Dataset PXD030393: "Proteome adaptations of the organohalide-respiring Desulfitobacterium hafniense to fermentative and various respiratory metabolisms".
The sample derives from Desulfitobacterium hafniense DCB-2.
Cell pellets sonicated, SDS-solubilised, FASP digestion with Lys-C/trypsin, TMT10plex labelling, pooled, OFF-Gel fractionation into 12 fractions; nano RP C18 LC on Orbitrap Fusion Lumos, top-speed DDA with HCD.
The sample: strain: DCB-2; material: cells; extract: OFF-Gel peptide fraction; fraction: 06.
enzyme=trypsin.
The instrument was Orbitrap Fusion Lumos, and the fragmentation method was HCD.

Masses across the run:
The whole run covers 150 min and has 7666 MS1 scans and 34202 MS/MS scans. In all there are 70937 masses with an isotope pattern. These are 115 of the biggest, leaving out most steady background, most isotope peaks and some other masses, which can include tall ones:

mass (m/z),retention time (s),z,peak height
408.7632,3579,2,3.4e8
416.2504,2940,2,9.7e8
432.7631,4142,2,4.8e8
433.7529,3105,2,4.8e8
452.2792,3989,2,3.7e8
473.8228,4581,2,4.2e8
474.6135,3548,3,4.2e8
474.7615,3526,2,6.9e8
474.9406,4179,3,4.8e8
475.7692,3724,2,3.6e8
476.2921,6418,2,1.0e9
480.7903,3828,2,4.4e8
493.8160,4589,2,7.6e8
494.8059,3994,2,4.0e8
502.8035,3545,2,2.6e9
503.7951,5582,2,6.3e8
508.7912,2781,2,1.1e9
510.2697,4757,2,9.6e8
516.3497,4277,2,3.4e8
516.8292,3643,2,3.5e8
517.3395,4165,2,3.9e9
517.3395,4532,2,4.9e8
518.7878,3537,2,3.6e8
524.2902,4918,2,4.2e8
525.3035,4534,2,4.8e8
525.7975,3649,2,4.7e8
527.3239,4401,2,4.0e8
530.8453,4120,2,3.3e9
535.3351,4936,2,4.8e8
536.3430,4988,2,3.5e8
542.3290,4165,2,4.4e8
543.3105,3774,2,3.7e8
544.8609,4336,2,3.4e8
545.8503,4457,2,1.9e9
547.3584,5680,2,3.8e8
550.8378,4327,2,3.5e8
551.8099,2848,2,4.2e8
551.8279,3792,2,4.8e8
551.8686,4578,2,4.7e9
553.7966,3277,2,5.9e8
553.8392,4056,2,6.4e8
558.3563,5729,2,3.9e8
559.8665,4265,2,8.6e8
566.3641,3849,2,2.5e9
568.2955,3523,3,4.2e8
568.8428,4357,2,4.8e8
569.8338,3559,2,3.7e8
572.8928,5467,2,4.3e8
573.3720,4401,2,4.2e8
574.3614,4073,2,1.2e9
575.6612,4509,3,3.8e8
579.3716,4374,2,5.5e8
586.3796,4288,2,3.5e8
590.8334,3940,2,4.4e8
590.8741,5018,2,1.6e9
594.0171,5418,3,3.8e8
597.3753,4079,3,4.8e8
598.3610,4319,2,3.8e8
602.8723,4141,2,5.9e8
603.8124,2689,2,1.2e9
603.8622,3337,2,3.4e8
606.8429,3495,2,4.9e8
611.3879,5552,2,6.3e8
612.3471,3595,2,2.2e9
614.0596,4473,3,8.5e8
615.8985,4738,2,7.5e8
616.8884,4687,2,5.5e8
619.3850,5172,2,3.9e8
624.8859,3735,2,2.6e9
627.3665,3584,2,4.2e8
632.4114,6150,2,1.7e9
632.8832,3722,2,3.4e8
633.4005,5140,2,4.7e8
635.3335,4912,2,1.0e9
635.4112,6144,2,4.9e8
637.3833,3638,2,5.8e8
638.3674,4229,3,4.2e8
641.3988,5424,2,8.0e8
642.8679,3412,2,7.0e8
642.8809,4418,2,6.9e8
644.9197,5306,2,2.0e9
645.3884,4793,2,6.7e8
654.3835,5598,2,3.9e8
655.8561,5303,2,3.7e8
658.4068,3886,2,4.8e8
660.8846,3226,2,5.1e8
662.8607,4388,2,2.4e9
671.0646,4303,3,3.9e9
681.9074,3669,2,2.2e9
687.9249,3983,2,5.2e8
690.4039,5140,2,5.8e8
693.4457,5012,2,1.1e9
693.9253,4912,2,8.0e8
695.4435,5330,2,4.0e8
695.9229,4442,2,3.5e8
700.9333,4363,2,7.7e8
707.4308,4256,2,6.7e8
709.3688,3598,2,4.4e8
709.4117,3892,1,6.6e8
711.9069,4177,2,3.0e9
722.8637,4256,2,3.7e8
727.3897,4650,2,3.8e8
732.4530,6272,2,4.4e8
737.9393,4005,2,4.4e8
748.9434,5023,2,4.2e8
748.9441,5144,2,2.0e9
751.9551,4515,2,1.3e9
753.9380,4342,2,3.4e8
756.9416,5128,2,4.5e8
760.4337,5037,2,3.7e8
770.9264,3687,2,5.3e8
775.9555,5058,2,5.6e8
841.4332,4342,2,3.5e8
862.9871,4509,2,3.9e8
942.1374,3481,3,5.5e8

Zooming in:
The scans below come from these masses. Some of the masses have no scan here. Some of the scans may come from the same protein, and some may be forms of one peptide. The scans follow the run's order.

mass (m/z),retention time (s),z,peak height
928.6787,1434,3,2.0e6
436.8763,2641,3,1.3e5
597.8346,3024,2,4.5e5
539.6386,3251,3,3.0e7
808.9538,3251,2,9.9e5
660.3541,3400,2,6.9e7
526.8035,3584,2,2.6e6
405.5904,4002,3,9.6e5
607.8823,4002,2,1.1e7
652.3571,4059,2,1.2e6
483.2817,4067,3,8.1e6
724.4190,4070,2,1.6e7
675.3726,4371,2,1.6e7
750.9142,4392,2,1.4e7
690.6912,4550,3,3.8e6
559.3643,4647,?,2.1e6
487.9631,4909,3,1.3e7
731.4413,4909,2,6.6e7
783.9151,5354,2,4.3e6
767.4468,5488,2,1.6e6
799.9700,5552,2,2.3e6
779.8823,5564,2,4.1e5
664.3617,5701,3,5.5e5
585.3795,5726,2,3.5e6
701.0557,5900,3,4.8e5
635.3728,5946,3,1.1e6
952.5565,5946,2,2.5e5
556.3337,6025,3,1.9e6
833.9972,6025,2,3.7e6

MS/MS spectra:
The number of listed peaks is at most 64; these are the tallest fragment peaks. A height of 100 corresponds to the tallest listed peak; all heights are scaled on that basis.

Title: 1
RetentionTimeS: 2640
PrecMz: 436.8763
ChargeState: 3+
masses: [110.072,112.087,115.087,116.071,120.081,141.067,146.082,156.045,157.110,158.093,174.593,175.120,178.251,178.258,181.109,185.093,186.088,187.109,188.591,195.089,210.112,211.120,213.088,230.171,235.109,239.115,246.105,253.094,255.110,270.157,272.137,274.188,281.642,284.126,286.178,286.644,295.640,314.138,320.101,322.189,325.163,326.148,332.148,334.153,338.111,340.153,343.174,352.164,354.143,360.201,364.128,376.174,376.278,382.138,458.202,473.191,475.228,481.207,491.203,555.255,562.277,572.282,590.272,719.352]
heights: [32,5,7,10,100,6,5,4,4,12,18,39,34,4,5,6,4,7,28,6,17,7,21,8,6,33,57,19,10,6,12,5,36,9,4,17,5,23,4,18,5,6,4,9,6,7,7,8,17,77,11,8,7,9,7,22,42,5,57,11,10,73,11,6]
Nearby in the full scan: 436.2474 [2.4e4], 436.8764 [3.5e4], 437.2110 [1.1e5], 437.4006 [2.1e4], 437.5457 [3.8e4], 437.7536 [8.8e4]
Peak labels: 175.120: y1 | 360.201: y3 | 475.228: y4 | 572.282: y5 | 286.644: y5(2+) | 719.352: y6 | 239.115: b2 | 376.174: b3 | 188.591: b3(2+) | 491.203: b4 | 246.105: b4(2+) | 590.272: b5 | 295.640: b5(2+) | 157.110: y1-18 | 158.093: y1-17 | 272.137: y2-17 | 343.174: y3-17 | 458.202: y4-17 | 555.255: y5-17 | 473.191: b4-18 | 211.120: a2 | 562.277: a5 | 185.093: PD-28 internal | 186.088: AN internal | 213.088: PD internal | 253.094: HD internal | 284.126: PDA internal | 352.164: HDV internal | 354.143: THD internal | 110.072: imm. H | 112.087: imm. R-17 | 120.081: imm. F
Sequence: HTHDVFPDANR
How sure: near certain, 99%
Alternatives: none
From: VanW family protein (Dhaf_1773, B8FQ05)

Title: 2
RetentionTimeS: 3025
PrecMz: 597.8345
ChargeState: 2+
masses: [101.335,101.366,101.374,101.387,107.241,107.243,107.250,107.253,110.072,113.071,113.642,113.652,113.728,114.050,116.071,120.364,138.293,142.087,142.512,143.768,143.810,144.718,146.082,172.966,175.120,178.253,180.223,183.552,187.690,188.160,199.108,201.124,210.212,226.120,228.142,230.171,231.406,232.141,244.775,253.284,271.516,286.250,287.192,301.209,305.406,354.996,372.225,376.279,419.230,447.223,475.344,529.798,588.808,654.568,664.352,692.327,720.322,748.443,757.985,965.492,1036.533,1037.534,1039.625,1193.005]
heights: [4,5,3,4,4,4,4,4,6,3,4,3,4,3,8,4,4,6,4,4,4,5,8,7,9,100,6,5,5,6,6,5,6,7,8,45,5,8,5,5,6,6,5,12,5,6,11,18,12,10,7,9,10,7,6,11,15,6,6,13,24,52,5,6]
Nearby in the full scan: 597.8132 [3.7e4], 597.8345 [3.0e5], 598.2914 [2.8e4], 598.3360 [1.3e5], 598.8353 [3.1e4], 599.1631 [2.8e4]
Peak labels: 376.279: y1 | 475.344: y2 | 748.443: y5 | 287.192: b1 | 447.223: b2 | 720.322: b5 | 419.230: a2 | 692.327: a5 | 230.171: tag ion
Sequence: (tmt)-GC(cam)SGEVK(tmt)
How sure: likely, 80%
Alternatives: anything else (long shot, 20%)
From: Dinitrogenase iron-molybdenum cofactor biosynthesis protein (Dhaf_0222, B8G0M1), if the peptide is right

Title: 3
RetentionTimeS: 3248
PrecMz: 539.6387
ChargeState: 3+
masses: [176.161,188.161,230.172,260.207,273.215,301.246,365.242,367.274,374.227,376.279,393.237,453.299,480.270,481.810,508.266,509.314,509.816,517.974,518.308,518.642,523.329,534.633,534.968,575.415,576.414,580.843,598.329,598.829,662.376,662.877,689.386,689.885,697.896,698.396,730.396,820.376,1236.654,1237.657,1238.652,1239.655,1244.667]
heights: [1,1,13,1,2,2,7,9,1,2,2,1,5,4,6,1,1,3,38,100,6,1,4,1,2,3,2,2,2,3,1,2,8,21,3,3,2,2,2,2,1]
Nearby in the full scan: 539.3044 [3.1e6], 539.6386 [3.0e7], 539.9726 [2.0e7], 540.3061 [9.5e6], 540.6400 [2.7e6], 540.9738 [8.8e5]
Peak labels: 376.279: y1 | 367.274: y2(2+) | 453.299: y4(2+) | 481.810: y5(2+) | 393.237: b1 | 508.266: b2 | 820.376: b6-64 | 365.242: a1 | 480.270: a2 | 518.308: precursor-64(3+) | 230.172: tag ion
Sequence: (tmt)-YDM(ox)GGDK(tmt)K(tmt)
How sure: very likely, 90%
Alternatives: none
From: IMP dehydrogenase (Dhaf_3214, B8G1I1)

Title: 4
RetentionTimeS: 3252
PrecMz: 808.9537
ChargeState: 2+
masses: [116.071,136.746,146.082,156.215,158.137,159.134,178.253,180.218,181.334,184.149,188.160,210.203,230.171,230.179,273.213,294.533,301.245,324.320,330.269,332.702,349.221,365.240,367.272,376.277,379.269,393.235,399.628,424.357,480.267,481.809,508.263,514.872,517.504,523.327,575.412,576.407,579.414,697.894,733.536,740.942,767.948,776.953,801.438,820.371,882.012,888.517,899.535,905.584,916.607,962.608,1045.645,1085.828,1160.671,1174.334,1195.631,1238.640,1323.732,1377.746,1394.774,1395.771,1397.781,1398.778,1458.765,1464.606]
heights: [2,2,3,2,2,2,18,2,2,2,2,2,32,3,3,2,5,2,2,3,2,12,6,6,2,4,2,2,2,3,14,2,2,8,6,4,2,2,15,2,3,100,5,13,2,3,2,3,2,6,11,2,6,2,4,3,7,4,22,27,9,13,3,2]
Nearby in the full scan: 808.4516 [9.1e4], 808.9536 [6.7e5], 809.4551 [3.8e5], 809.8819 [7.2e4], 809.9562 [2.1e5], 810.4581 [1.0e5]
The same neutral mass as scan 3, at another charge and at about the same time. The peaks in common include scan 3's b1, b2, y1 and y5(2+).
Peak labels: 376.277: y1 | 733.536: y2 | 905.584: y4 | 962.608: y5 | 481.809: y5(2+) | 393.235: b1 | 508.263: b2 | 1045.645: y6-64 | 1160.671: y7-64 | 820.371: b6-64 | 365.240: a1 | 480.267: a2 | 776.953: precursor-64(2+) | 230.171: tag ion
Sequence: (tmt)-YDM(ox)GGDK(tmt)K(tmt)
How sure: very likely, 90%
Alternatives: none
From: IMP dehydrogenase (Dhaf_3214, B8G1I1)

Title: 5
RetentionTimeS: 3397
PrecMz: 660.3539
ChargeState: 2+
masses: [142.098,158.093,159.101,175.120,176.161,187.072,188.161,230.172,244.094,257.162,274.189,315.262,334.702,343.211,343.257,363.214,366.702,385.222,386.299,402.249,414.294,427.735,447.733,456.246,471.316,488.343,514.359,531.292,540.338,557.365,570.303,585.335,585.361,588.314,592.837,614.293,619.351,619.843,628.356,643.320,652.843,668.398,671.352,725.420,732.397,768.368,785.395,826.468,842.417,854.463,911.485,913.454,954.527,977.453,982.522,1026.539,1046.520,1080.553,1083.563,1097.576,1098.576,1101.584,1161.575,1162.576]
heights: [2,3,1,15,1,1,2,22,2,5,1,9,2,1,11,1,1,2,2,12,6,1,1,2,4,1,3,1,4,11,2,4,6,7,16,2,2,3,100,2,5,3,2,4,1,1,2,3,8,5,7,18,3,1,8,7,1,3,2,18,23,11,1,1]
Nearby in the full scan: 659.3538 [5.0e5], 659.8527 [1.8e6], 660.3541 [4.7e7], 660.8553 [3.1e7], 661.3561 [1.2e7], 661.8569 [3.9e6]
Peak labels: 175.120: y1 | 274.189: y2 | 402.249: y4 | 531.292: y5 | 588.314: y6 | 977.453: y10 | 343.257: b1 | 414.294: b2 | 471.316: b3 | 585.361: b4 | 732.397: b5 | 1046.520: b9 | 158.093: y1-17 | 257.162: y2-17 | 385.222: y4-17 | 570.303: y6-18 | 671.352: y7-64 | 785.395: y8-64 | 842.417: y9-64 | 913.454: y10-64 | 668.398: b5-64 | 725.420: b6-64 | 854.463: b7-64 | 911.485: b8-64 | 982.522: b9-64 | 315.262: a1 | 386.299: a2 | 557.365: a4 | 628.356: precursor-64(2+) | 244.094: GEG internal | 230.172: tag ion
Sequence: (tmt)-LAGNM(ox)GEGAVR
How sure: near certain, 99%
Alternatives: none
From: Dinitrogenase iron-molybdenum cofactor biosynthesis protein (Dhaf_0222, B8G0M1)

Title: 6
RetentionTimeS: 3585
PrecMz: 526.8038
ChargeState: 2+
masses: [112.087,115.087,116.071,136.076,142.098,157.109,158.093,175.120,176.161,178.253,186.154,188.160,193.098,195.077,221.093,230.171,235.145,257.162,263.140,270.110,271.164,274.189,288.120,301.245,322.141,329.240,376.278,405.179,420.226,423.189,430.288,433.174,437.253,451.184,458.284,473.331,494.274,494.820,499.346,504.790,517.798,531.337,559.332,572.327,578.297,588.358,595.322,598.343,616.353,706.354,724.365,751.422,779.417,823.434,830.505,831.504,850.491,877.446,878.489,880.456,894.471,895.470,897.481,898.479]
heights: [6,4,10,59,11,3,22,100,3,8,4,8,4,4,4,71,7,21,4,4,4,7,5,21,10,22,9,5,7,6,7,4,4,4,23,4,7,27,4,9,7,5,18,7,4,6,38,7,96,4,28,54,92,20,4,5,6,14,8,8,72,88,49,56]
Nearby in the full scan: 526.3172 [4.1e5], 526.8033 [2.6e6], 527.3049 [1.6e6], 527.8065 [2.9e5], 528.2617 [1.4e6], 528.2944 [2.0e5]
Peak labels: 175.120: y1 | 274.189: y2 | 437.253: y3 | 494.274: y4 | 595.322: y5 | 724.365: y6 | 329.240: b1 | 458.284: b2 | 559.332: b3 | 616.353: b4 | 779.417: b5 | 878.489: b6 | 157.109: y1-18 | 158.093: y1-17 | 257.162: y2-17 | 420.226: y3-17 | 578.297: y5-17 | 706.354: y6-18 | 598.343: b4-18 | 301.245: a1 | 430.288: a2 | 531.337: a3 | 588.358: a4 | 751.422: a5 | 850.491: a6 | 517.798: precursor-18(2+) | 193.098: GY-28 internal | 221.093: GY internal | 235.145: YV-28 internal | 263.140: YV internal | 270.110: ETG-18 internal | 288.120: ETG internal | 322.141: TGY internal | 451.184: ETGY internal | 112.087: imm. R-17 | 136.076: imm. Y | 230.171: tag ion
Sequence: (tmt)-VETGYVR
How sure: near certain, 99%
Alternatives: none
From: Cytidylate kinase (cmk, B8G2Q5)

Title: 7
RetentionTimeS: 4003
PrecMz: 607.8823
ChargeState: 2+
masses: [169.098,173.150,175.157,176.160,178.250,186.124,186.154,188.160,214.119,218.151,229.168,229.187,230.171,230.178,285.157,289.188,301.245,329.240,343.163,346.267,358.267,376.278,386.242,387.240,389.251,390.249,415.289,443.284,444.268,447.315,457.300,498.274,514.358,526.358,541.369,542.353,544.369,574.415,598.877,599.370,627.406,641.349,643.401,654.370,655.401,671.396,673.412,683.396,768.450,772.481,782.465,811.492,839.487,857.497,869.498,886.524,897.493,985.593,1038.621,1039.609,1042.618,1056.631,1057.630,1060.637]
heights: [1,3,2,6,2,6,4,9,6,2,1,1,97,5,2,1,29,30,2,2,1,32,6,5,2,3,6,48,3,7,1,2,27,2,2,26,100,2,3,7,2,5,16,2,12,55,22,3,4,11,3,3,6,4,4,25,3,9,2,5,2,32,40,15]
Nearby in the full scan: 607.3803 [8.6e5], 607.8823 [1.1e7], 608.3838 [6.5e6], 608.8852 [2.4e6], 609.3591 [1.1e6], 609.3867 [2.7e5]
Peak labels: 376.278: y1 | 447.315: y2 | 544.369: y3 | 673.412: y4 | 772.481: y5 | 886.524: y6 | 329.240: b1 | 443.284: b2 | 542.353: b3 | 671.396: b4 | 768.450: b5 | 839.487: b6 | 358.267: y1-18 | 526.358: y3-18 | 655.401: y4-18 | 869.498: y6-17 | 654.370: b4-17 | 301.245: a1 | 415.289: a2 | 514.358: a3 | 643.401: a4 | 811.492: a6 | 598.877: precursor-18(2+) | 599.370: precursor-17(2+) | 169.098: PA internal | 186.124: NV-28 internal | 214.119: NV internal | 343.163: NVE internal | 230.171: tag ion
Sequence: (tmt)-VNVEPAK(tmt)
How sure: near certain, 99%
Alternatives: none
From: ATP-dependent RNA helicase CshA (Dhaf_3118, B8G080)

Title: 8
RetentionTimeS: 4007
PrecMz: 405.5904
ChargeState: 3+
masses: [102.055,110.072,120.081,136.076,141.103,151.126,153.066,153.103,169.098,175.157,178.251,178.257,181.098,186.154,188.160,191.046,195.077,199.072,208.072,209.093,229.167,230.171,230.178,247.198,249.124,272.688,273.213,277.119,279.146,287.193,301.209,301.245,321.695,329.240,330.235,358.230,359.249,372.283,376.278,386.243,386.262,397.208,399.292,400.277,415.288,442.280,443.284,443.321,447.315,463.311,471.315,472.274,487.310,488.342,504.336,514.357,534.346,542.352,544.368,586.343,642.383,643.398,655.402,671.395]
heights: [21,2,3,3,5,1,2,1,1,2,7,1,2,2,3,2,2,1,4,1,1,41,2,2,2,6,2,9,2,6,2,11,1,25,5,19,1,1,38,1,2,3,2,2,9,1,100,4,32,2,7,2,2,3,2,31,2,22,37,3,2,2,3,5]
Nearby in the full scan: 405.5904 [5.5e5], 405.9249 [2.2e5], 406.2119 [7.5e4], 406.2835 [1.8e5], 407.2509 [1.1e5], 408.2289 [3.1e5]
The same neutral mass as scan 7, in a different charge state and at about the same time. The peaks in common include scan 7's b1, b2, b3, b4, y1, y2 and y3.
Peak labels: 376.278: y1 | 447.315: y2 | 544.368: y3 | 272.688: y3(2+) | 329.240: b1 | 443.284: b2 | 542.352: b3 | 671.395: b4 | 359.249: y1-17 | 655.402: y4-18 | 301.245: a1 | 415.288: a2 | 514.357: a3 | 643.398: a4 | 141.103: PA-28 internal | 169.098: PA internal | 397.208: VEPA internal | 102.055: imm. E | 230.171: tag ion
Sequence: (tmt)-VNVEPAK(tmt)
How sure: very likely, 95%
Alternatives: none
From: ATP-dependent RNA helicase CshA (Dhaf_3118, B8G080)

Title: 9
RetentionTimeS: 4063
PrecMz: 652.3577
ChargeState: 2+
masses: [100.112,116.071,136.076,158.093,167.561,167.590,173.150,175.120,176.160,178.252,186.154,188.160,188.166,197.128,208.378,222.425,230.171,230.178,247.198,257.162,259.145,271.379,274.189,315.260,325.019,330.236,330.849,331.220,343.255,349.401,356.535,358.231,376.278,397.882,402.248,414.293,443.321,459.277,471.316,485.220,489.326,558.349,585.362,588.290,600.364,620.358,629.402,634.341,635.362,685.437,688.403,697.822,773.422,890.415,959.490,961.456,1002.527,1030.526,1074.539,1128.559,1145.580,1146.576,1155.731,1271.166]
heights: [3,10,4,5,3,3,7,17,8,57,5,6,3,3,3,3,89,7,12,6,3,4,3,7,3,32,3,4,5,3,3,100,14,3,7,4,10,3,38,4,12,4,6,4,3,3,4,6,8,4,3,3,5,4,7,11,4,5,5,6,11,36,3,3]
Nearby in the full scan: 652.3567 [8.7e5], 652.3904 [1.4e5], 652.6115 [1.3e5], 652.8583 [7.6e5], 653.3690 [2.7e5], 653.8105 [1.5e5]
Compared with scan 5, the neutral mass is about 15.99 Da lighter. Recurring here: scan 5's b1, b2, b3, b4, y1, y2 and y4. Moved by the same mass: scan 5's b9 to 1030.526, y10 to 961.456.
Peak labels: 175.120: y1 | 274.189: y2 | 402.248: y4 | 890.415: y9 | 961.456: y10 | 343.255: b1 | 414.293: b2 | 471.316: b3 | 585.362: b4 | 773.422: b6 | 959.490: b8 | 1030.526: b9 | 158.093: y1-17 | 257.162: y2-17 | 315.260: a1 | 443.321: a3 | 1002.527: a9 | 230.171: tag ion
Sequence: (tmt)-LAGNMGEGAVR
How sure: near certain, 99%
Alternatives: none
From: Dinitrogenase iron-molybdenum cofactor biosynthesis protein (Dhaf_0222, B8G0M1)

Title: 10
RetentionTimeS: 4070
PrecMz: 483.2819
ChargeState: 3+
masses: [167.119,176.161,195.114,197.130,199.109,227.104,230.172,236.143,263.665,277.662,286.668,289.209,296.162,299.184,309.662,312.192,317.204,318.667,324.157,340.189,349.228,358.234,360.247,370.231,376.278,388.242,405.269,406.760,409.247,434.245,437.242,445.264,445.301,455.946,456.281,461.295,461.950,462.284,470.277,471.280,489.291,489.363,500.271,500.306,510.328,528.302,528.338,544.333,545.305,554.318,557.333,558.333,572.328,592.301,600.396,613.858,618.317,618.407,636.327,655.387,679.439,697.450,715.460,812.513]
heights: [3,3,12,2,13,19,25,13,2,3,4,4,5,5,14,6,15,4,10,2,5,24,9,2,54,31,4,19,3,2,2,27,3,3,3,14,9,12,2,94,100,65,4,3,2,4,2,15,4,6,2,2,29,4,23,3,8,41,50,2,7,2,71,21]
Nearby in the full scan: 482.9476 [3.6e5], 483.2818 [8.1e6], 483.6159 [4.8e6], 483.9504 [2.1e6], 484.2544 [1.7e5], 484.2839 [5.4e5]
Peak labels: 376.278: y1 | 489.363: y2 | 618.407: y3 | 715.460: y4 | 358.234: y4(2+) | 812.513: y5 | 406.760: y5(2+) | 317.204: b1 | 388.242: b2 | 489.291: b3 | 636.327: b4 | 600.396: y3-18 | 697.450: y4-18 | 349.228: y4-18(2+) | 370.231: b2-18 | 471.280: b3-18 | 572.328: b4-64 | 618.317: b4-18 | 289.209: a1 | 360.247: a2 | 461.295: a3 | 461.950: precursor-64(3+) | 167.119: PP-28 internal | 195.114: PP internal | 199.109: PE-28 internal | 227.104: PE internal | 324.157: PPE internal | 340.189: PEI internal | 437.242: PPEI internal | 230.172: tag ion | 462.284: precursor-64(3+) 13C
Sequence: (tmt)-SATM(ox)PPEIK(tmt)
How sure: near certain, 99%
Alternatives: none
From: ATP-dependent RNA helicase CshA (Dhaf_3118, B8G080)

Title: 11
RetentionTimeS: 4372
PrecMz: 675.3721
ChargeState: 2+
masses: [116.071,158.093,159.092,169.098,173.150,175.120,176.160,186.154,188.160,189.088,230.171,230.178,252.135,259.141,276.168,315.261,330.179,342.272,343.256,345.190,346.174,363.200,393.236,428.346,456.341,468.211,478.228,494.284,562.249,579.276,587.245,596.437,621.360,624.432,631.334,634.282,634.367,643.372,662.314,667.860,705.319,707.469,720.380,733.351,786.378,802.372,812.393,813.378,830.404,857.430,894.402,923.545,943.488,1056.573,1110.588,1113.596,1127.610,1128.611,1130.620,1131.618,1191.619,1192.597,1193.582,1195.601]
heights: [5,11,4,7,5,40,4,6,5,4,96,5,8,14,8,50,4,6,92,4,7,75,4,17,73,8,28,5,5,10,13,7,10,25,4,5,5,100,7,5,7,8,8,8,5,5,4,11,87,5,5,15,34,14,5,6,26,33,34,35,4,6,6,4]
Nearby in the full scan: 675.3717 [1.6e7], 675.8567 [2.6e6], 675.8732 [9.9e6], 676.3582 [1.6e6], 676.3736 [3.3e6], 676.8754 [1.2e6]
Peak labels: 175.120: y1 | 276.168: y2 | 363.200: y3 | 478.228: y4 | 579.276: y5 | 894.402: y8 | 343.256: b1 | 456.341: b2 | 624.432: b4 | 158.093: y1-17 | 259.141: y2-17 | 345.190: y3-18 | 346.174: y3-17 | 562.249: y5-17 | 662.314: y6-64 | 733.351: y7-64 | 830.404: y8-64 | 943.488: y9-64 | 707.469: b5-64 | 923.545: b7-64 | 1056.573: b8-18 | 315.261: a1 | 428.346: a2 | 596.437: a4 | 643.372: precursor-64(2+) | 169.098: PA internal | 189.088: ST internal | 230.171: tag ion
Sequence: (tmt)-LLPAM(ox)TDSTR
How sure: near certain, 99%
Alternatives: none
From: Uncharacterized protein (Dhaf_2184, B8FSK7)

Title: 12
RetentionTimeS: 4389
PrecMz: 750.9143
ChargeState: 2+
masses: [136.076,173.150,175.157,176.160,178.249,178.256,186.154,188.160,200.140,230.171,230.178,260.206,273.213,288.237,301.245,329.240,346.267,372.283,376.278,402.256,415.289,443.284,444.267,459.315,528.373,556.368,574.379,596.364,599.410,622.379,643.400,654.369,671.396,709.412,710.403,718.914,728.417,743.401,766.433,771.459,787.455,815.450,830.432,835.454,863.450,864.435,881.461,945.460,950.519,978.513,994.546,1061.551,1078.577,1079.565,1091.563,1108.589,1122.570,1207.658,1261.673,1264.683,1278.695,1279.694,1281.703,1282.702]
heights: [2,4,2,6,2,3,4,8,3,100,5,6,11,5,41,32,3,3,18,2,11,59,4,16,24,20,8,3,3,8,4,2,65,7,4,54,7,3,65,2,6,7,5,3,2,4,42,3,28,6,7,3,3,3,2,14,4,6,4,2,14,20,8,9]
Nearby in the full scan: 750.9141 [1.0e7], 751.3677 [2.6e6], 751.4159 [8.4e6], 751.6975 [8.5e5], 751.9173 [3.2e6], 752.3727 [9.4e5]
Peak labels: 376.278: y1 | 830.432: y5 | 945.460: y6 | 329.240: b1 | 443.284: b2 | 556.368: b3 | 671.396: b4 | 728.417: b5 | 815.450: b6 | 978.513: b7 | 459.315: y2-64 | 622.379: y3-64 | 709.412: y4-64 | 766.433: y5-64 | 881.461: y6-64 | 994.546: y7-64 | 1108.589: y8-64 | 654.369: b4-17 | 710.403: b5-18 | 1061.551: b8-64 | 301.245: a1 | 415.289: a2 | 528.373: a3 | 643.400: a4 | 787.455: a6 | 950.519: a7 | 718.914: precursor-64(2+) | 136.076: imm. Y | 230.171: tag ion
Sequence: (tmt)-VNIN(deam)GSYM(ox)K(tmt)
How sure: near certain, 99%
Alternatives: none
From: IMP dehydrogenase (Dhaf_3214, B8G1I1)

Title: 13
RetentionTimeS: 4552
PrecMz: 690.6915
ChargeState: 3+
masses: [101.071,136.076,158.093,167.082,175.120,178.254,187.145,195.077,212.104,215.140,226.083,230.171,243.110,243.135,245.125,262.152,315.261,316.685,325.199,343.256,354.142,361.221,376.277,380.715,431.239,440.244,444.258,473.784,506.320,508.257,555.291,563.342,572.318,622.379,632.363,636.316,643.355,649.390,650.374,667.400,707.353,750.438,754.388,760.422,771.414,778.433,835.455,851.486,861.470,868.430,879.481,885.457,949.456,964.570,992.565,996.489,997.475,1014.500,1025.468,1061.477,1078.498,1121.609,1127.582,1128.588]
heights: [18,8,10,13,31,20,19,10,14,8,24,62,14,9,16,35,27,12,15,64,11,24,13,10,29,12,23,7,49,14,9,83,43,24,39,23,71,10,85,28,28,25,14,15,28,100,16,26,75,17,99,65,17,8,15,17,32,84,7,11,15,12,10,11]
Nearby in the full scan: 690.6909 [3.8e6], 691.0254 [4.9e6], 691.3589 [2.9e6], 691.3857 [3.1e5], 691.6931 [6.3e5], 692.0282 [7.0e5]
Peak labels: 175.120: y1 | 262.152: y2 | 361.221: y3 | 508.257: y4 | 636.316: y5 | 707.353: y6 | 949.456: y8 | 1078.498: y9 | 343.256: b1 | 506.320: b2 | 563.342: b3 | 650.374: b4 | 778.433: b5 | 879.481: b6 | 992.565: b7 | 1121.609: b8 | 158.093: y1-17 | 245.125: y2-17 | 444.258: y4-64 | 572.318: y5-64 | 643.355: y6-64 | 771.414: y7-64 | 885.457: y8-64 | 1014.500: y9-64 | 1061.477: y9-17 | 1127.582: y10-64 | 632.363: b4-18 | 760.422: b5-18 | 861.470: b6-18 | 315.261: a1 | 622.379: a4 | 750.438: a5 | 851.486: a6 | 964.570: a7 | 187.145: TI-28 internal | 215.140: TI internal | 243.110: NQ internal | 243.135: IE internal | 101.071: imm. Q | 136.076: imm. Y | 230.171: tag ion | 1128.588: y10-64 13C
Sequence: (tmt)-IYGSQTIENQAQM(ox)VSR
How sure: near certain, 99%
Alternatives: none
From: IMP dehydrogenase (Dhaf_3214, B8G1I1)

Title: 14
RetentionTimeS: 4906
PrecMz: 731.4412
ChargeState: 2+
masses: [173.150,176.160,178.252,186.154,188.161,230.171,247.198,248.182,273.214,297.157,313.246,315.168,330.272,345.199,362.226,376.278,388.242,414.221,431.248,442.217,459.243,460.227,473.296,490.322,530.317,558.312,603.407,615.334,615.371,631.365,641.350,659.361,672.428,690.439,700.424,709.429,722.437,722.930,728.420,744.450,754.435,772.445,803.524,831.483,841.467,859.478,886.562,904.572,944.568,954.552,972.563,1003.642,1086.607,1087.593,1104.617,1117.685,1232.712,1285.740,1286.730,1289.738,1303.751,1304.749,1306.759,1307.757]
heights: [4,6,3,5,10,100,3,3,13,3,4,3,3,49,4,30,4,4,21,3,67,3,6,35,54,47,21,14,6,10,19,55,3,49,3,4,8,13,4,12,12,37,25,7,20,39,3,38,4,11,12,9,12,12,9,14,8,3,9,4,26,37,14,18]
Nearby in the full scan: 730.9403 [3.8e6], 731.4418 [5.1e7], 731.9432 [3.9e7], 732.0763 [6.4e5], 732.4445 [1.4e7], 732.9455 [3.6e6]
Peak labels: 376.278: y1 | 490.322: y2 | 603.407: y3 | 690.439: y4 | 803.524: y5 | 904.572: y6 | 1003.642: y7 | 1117.685: y8 | 345.199: b1 | 459.243: b2 | 558.312: b3 | 659.361: b4 | 772.445: b5 | 859.478: b6 | 972.563: b7 | 1086.607: b8 | 473.296: y2-17 | 672.428: y4-18 | 886.562: y6-18 | 442.217: b2-17 | 641.350: b4-18 | 754.435: b5-18 | 841.467: b6-18 | 954.552: b7-18 | 431.248: a2 | 530.317: a3 | 631.365: a4 | 744.450: a5 | 831.483: a6 | 944.568: a7 | 722.437: precursor-18(2+) | 722.930: precursor-17(2+) | 297.157: NVT-18 internal | 315.168: NVT internal | 230.171: tag ion
Sequence: (tmt)-DNVTLSLNK(tmt)
How sure: near certain, 99%
Alternatives: none
From: IMP dehydrogenase (Dhaf_3214, B8G1I1)

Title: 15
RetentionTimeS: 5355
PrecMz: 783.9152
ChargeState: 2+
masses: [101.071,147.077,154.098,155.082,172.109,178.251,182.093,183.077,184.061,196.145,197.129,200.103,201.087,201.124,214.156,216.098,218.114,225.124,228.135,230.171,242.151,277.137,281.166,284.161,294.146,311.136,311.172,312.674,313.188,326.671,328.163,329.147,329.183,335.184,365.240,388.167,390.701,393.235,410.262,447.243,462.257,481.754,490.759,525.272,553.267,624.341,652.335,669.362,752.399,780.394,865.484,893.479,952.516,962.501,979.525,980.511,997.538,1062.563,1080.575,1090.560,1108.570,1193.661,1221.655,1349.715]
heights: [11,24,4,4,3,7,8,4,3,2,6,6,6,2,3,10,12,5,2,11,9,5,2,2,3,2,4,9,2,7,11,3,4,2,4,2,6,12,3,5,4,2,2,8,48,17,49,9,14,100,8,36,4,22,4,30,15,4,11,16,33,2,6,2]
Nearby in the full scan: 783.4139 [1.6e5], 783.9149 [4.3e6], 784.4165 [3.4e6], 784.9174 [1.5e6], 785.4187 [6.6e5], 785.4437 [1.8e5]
Peak labels: 147.077: y1 | 218.114: y2 | 393.235: b1 | 553.267: b2 | 652.335: b3 | 780.394: b4 | 893.479: b5 | 980.511: b6 | 1108.570: b7 | 1221.655: b8 | 1349.715: b9 | 200.103: y2-18 | 201.087: y2-17 | 328.163: y3-18 | 329.147: y3-17 | 997.538: y9-17 | 962.501: b6-18 | 1090.560: b7-18 | 365.240: a1 | 525.272: a2 | 624.341: a3 | 752.399: a4 | 865.484: a5 | 952.516: a6 | 1080.575: a7 | 1193.661: a8 | 201.124: LS internal | 214.156: QL-28 internal | 216.098: SQ internal | 228.135: VQ internal | 242.151: QL internal | 311.172: QLS-18 internal | 313.188: IQA internal | 329.183: QLS internal | 388.167: C(cam)VQ internal | 101.071: imm. Q | 230.171: tag ion
Sequence: (tmt)-YC(cam)VQLSQIQAQ
How sure: near certain, 99%
Alternatives: none
From: Keratin, type I cytoskeletal 10 (KRT10, P13645, Homo sapiens) (or a close relative), a common contaminant

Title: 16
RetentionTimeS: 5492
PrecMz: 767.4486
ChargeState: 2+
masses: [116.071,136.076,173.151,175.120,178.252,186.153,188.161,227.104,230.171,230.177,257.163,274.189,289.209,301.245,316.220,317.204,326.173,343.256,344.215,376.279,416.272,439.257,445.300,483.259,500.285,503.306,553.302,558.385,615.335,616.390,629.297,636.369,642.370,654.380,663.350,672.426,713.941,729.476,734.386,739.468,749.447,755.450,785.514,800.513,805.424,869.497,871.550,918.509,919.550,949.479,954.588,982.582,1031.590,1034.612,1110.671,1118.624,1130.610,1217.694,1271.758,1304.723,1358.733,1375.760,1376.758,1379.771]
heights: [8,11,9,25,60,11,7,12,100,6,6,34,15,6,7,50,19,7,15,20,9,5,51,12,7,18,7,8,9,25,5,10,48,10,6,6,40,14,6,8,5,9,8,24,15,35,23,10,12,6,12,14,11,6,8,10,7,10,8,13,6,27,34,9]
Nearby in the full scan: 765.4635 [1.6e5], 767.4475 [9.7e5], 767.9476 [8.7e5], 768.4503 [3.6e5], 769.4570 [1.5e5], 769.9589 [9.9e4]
Peak labels: 175.120: y1 | 274.189: y2 | 500.285: y4 | 663.350: y5 | 734.386: y6 | 805.424: y7 | 918.509: y8 | 1031.590: y9 | 1118.624: y10 | 1217.694: y11 | 317.204: b1 | 416.272: b2 | 503.306: b3 | 616.390: b4 | 729.476: b5 | 800.513: b6 | 871.550: b7 | 1034.612: b8 | 257.163: y2-17 | 483.259: y4-17 | 289.209: a1 | 326.173: PEV internal | 136.076: imm. Y | 230.171: tag ion
Sequence: (tmt)-SVSIIAAYPEVR
How sure: near certain, 99%
Alternatives: none
From: Cytidylate kinase (cmk, B8G2Q5)

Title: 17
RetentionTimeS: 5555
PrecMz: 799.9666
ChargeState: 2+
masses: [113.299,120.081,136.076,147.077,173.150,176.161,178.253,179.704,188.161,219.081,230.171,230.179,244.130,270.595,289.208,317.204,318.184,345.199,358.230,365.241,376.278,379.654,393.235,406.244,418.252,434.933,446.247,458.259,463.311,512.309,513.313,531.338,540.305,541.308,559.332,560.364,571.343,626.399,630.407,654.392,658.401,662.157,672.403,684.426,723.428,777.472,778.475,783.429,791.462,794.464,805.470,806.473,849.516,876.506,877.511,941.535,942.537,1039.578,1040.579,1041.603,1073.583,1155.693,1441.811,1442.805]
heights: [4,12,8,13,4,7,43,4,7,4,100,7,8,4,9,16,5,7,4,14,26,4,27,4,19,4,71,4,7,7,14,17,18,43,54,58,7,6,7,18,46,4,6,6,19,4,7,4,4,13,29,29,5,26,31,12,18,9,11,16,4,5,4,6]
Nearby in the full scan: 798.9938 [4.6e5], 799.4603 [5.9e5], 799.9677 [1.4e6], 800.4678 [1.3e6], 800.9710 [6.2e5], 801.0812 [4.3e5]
Peak labels: 376.278: y1 | 463.311: y2 | 560.364: y3 | 723.428: y4 | 794.464: y5 | 941.535: y6 | 317.204: b1 | 446.247: b2 | 559.332: b3 | 658.401: b4 | 805.470: b5 | 876.506: b6 | 1039.578: b7 | 289.208: a1 | 418.252: a2 | 531.338: a3 | 630.407: a4 | 777.472: a5 | 318.184: VFA internal | 120.081: imm. F | 136.076: imm. Y | 230.171: tag ion | 806.473: b5 13C | 1040.579: b7 13C
Sequence: (tmt)-SEIVFAYPSK(tmt)
How sure: near certain, 99%
Alternatives: none
From: Uncharacterized protein (Dhaf_2184, B8FSK7)

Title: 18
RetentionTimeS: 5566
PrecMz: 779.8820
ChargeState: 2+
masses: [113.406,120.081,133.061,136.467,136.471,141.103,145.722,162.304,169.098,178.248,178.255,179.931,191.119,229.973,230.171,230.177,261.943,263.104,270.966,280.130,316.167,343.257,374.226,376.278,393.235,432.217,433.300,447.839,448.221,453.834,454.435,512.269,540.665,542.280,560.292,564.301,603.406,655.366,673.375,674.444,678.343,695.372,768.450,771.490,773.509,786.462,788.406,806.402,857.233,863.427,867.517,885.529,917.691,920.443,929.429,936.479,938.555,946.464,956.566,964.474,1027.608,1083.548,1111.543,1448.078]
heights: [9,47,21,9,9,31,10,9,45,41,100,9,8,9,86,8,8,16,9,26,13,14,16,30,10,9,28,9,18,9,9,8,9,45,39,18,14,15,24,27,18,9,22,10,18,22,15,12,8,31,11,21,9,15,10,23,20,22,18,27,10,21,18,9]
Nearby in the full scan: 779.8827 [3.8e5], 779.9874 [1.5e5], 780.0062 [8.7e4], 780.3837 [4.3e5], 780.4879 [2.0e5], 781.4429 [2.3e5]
Peak labels: 133.061: y1 | 280.130: y2 | 448.221: y4 | 393.235: b1 | 564.301: b3 | 678.343: b4 | 806.402: b5 | 863.427: b6 | 964.474: b7 | 1111.543: b8 | 263.104: y2-17 | 946.464: b7-18 | 936.479: a7 | 1083.548: a8 | 316.167: FPA internal | 120.081: imm. F | 230.171: tag ion
Sequence: (tmt)-YGNNQGTFPAFN
How sure: near certain, 99%
Alternatives: none
From: Uncharacterized protein (Dhaf_2184, B8FSK7)

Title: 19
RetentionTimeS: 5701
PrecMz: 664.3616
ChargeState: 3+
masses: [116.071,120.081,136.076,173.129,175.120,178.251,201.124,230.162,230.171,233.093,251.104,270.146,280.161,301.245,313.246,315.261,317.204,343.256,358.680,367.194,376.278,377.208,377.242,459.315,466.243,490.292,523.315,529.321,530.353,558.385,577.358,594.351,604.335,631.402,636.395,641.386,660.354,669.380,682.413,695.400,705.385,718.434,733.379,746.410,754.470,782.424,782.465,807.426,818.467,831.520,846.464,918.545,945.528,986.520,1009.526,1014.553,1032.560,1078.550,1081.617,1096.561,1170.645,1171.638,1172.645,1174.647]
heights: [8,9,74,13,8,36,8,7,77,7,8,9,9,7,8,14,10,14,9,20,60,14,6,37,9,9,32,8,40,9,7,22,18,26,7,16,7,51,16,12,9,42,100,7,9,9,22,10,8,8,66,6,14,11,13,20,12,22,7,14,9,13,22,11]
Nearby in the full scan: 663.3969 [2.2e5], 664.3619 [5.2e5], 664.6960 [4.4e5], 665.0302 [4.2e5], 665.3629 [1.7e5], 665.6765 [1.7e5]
Peak labels: 376.278: y1 | 523.315: y2 | 594.351: y3 | 695.400: y4 | 377.208: b1 | 490.292: b2 | 604.335: b3 | 733.379: b4 | 846.464: b5 | 1009.526: b6 | 1096.561: b7 | 459.315: y2-64 | 530.353: y3-64 | 631.402: y4-64 | 718.434: y5-64 | 831.520: y6-64 | 918.545: y7-64 | 1081.617: y8-64 | 669.380: b4-64 | 782.465: b5-64 | 945.528: b6-64 | 1032.560: b7-64 | 1078.550: b7-18 | 705.385: a4 | 818.467: a5 | 136.076: imm. Y | 230.171: tag ion
Sequence: (tmt)-M(ox)LNELYSLSTAM(ox)K(tmt)
How sure: near certain, 99%
Alternatives: none
From: Uncharacterized protein (Dhaf_2184, B8FSK7)

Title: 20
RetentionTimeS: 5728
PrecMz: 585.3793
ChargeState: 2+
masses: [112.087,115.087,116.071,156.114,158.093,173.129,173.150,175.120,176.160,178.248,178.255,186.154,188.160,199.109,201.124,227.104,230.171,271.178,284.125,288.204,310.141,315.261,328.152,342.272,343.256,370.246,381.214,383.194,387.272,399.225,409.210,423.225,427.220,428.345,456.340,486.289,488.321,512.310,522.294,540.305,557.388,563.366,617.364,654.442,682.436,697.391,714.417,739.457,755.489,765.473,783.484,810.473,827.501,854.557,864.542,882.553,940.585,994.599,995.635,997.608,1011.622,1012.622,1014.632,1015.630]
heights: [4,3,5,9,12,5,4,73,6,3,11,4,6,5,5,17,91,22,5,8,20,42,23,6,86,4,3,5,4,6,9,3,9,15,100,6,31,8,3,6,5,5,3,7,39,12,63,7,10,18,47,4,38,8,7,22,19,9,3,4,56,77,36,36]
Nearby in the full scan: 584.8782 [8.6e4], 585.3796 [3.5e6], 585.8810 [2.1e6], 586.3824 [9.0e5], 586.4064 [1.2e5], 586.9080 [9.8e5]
Peak labels: 175.120: y1 | 288.204: y2 | 387.272: y3 | 488.321: y4 | 617.364: y5 | 714.417: y6 | 827.501: y7 | 343.256: b1 | 456.340: b2 | 682.436: b4 | 783.484: b5 | 882.553: b6 | 995.635: b7 | 158.093: y1-17 | 271.178: y2-17 | 370.246: y3-17 | 697.391: y6-17 | 810.473: y7-17 | 765.473: b5-18 | 864.542: b6-18 | 315.261: a1 | 428.345: a2 | 654.442: a4 | 755.489: a5 | 854.557: a6 | 173.129: TV-28 internal | 199.109: PE-28 internal | 201.124: TV internal | 227.104: PE internal | 310.141: PET-18 internal | 328.152: PET internal | 427.220: PETV internal | 540.305: PETVL internal | 112.087: imm. R-17 | 230.171: tag ion
Sequence: (tmt)-LLPETVLR
How sure: near certain, 99%
Alternatives: none
From: 4-hydroxy-tetrahydrodipicolinate synthase (dapA, B8FQY8)

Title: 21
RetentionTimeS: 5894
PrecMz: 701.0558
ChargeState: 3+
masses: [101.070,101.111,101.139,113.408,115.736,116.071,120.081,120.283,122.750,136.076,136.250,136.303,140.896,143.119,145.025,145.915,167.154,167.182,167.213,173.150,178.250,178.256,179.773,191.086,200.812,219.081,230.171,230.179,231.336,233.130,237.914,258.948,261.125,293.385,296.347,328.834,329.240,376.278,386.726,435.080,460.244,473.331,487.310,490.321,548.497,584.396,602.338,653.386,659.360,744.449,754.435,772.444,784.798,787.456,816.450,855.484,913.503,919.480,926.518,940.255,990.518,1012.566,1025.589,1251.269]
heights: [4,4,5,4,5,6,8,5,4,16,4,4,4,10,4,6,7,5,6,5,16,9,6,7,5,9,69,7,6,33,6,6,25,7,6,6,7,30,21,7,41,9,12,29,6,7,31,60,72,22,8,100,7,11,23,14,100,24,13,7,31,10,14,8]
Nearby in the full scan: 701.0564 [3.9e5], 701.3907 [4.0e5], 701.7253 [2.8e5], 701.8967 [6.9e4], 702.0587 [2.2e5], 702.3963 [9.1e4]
Peak labels: 376.278: y1 | 490.321: y2 | 653.386: y3 | 816.450: y4 | 913.503: y5 | 1012.566: y6 | 487.310: b3 | 602.338: b4 | 659.360: b5 | 772.444: b6 | 919.480: b7 | 990.518: b8 | 754.435: b6-18 | 855.484: b7-64 | 926.518: b8-64 | 1025.589: b9-64 | 744.449: a6 | 191.086: M(ox)A-28 internal | 219.081: M(ox)A internal | 233.130: PY-28 internal | 261.125: PY internal | 136.076: imm. Y | 230.171: tag ion
Sequence: (tmt)-TGVDGLM(ox)AVVPYYNK(tmt)
How sure: near certain, 99%
Alternatives: none
From: 4-hydroxy-tetrahydrodipicolinate synthase (dapA, B8FQY8)

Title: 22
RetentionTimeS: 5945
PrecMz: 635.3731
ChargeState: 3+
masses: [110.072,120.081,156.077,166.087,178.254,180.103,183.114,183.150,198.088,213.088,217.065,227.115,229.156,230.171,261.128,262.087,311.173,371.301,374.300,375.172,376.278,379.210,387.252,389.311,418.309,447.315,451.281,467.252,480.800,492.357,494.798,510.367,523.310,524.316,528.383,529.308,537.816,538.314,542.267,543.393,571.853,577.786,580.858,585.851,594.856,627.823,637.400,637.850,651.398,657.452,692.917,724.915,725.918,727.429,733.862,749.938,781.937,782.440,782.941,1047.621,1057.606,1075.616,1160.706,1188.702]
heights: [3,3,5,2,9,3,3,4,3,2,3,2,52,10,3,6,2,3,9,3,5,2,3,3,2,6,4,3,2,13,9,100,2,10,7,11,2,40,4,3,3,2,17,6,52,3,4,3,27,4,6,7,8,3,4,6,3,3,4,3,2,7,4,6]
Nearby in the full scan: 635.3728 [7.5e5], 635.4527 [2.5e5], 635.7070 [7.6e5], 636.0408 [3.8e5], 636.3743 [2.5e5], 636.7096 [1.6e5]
Peak labels: 229.156: y2 | 387.252: b3(2+) | 451.281: b4(2+) | 494.798: b5(2+) | 1075.616: b6 | 538.314: b6(2+) | 1188.702: b7 | 594.856: b7(2+) | 651.398: b8(2+) | 724.915: b9(2+) | 781.937: b10(2+) | 1057.606: b6-18 | 529.308: b6-18(2+) | 585.851: b7-18(2+) | 1047.621: a6 | 1160.706: a7 | 261.128: IM(ox) internal | 262.087: M(ox)N internal | 375.172: IM(ox)N internal | 230.171: tag ion | 782.440: b10(2+) 13C | 782.941: b10(2+) 13C2
Sequence: (tmt)-K(tmt)GEQSSIIM(ox)NIPL
How sure: near certain, 99%
Alternatives: none
From: IMP dehydrogenase (Dhaf_3214, B8G1I1)

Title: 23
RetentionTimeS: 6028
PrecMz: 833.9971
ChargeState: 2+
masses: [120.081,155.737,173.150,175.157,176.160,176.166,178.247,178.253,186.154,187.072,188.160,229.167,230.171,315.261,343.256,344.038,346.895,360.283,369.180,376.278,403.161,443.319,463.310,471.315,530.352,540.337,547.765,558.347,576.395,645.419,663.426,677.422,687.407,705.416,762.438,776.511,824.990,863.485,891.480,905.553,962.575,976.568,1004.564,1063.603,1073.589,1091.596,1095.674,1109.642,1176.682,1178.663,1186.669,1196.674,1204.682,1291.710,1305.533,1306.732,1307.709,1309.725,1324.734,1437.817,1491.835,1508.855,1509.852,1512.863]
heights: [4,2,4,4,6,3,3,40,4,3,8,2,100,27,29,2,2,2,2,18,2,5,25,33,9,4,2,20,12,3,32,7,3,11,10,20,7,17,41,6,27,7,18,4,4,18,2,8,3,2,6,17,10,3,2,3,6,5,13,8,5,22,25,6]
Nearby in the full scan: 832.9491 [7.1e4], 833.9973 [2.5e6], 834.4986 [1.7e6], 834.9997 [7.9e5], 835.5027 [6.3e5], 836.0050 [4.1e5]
Peak labels: 376.278: y1 | 463.310: y2 | 576.395: y3 | 663.426: y4 | 776.511: y5 | 905.553: y6 | 962.575: y7 | 1109.642: y8 | 1196.674: y9 | 1324.734: y10 | 343.256: b1 | 471.315: b2 | 558.347: b3 | 705.416: b4 | 762.438: b5 | 891.480: b6 | 1004.564: b7 | 1091.596: b8 | 1204.682: b9 | 1291.710: b10 | 645.419: y4-18 | 1178.663: y9-18 | 1306.732: y10-18 | 1307.709: y10-17 | 540.337: b3-18 | 687.407: b4-18 | 1073.589: b8-18 | 1186.669: b9-18 | 315.261: a1 | 443.319: a2 | 530.352: a3 | 677.422: a4 | 863.485: a6 | 976.568: a7 | 1063.603: a8 | 1176.682: a9 | 824.990: precursor-18(2+) | 187.072: GE internal | 120.081: imm. F | 230.171: tag ion
Sequence: (tmt)-LQSFGEISLSK(tmt)
How sure: near certain, 99%
Alternatives: none
From: ATP-dependent RNA helicase CshA (Dhaf_3118, B8G080)

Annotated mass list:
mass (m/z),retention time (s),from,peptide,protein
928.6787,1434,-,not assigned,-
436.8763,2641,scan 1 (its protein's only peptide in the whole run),HTHDVFPDANR,VanW family protein (B8FQ05) (rests on one peptide)
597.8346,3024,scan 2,(tmt)-GC(cam)SGEVK(tmt) (uncertain),"Dinitrogenase iron-molybdenum cofactor biosynthesis protein (B8G0M1), if the peptide is right"
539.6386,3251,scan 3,(tmt)-YDM(ox)GGDK(tmt)K(tmt),IMP dehydrogenase (B8G1I1)
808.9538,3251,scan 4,(tmt)-YDM(ox)GGDK(tmt)K(tmt),IMP dehydrogenase (B8G1I1)
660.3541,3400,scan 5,(tmt)-LAGNM(ox)GEGAVR,Dinitrogenase iron-molybdenum cofactor biosynthesis protein (B8G0M1)
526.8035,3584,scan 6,(tmt)-VETGYVR,cmk
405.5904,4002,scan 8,(tmt)-VNVEPAK(tmt),ATP-dependent RNA helicase CshA (B8G080)
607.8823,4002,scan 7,(tmt)-VNVEPAK(tmt),ATP-dependent RNA helicase CshA (B8G080)
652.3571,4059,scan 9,(tmt)-LAGNMGEGAVR,Dinitrogenase iron-molybdenum cofactor biosynthesis protein (B8G0M1)
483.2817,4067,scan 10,(tmt)-SATM(ox)PPEIK(tmt),ATP-dependent RNA helicase CshA (B8G080)
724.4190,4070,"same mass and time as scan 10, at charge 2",(tmt)-SATM(ox)PPEIK(tmt),ATP-dependent RNA helicase CshA (B8G080)
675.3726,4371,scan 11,(tmt)-LLPAM(ox)TDSTR,Uncharacterized protein (B8FSK7)
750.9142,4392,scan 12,(tmt)-VNIN(deam)GSYM(ox)K(tmt),IMP dehydrogenase (B8G1I1)
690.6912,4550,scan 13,(tmt)-IYGSQTIENQAQM(ox)VSR,IMP dehydrogenase (B8G1I1)
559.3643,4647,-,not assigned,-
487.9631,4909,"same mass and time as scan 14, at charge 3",(tmt)-DNVTLSLNK(tmt),IMP dehydrogenase (B8G1I1)
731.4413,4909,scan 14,(tmt)-DNVTLSLNK(tmt),IMP dehydrogenase (B8G1I1)
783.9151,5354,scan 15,(tmt)-YC(cam)VQLSQIQAQ,"KRT10 of Homo sapiens (or a close relative), a contaminant"
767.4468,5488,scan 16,(tmt)-SVSIIAAYPEVR,cmk
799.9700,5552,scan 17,(tmt)-SEIVFAYPSK(tmt),Uncharacterized protein (B8FSK7)
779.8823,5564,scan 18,(tmt)-YGNNQGTFPAFN,Uncharacterized protein (B8FSK7)
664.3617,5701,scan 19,(tmt)-M(ox)LNELYSLSTAM(ox)K(tmt),Uncharacterized protein (B8FSK7)
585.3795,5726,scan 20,(tmt)-LLPETVLR,dapA
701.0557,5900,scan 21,(tmt)-TGVDGLM(ox)AVVPYYNK(tmt),dapA
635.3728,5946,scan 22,(tmt)-K(tmt)GEQSSIIM(ox)NIPL,IMP dehydrogenase (B8G1I1)
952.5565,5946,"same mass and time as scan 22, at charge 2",(tmt)-K(tmt)GEQSSIIM(ox)NIPL,IMP dehydrogenase (B8G1I1)
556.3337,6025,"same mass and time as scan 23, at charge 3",(tmt)-LQSFGEISLSK(tmt),ATP-dependent RNA helicase CshA (B8G080)
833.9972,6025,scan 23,(tmt)-LQSFGEISLSK(tmt),ATP-dependent RNA helicase CshA (B8G080)

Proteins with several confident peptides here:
- Scans 3, 4, 12, 13, 14 and 22: 5 peptides of IMP dehydrogenase (Dhaf_3214, B8G1I1). These scans cover residues 42-54, 80-95, 395-403, 419-426 and 445-453 of its 503 residues.
- Scans 6 and 16: 2 peptides of Cytidylate kinase (cmk, B8G2Q5). These scans cover residues 97-108 and 222-228 of its 232 residues.
- Scans 7, 8, 10 and 23: 3 peptides of ATP-dependent RNA helicase CshA (Dhaf_3118, B8G080). These scans cover residues 6-16, 188-196 and 522-528 of its 530 residues.
- Scans 11, 17, 18 and 19: 4 peptides of Uncharacterized protein (Dhaf_2184, B8FSK7). These scans cover residues 1-13, 66-77, 337-346 and 657-666 of its 709 residues.
- Scans 20 and 21: 2 peptides of 4-hydroxy-tetrahydrodipicolinate synthase (dapA, B8FQY8). These scans cover residues 96-110 and 144-151 of its 291 residues.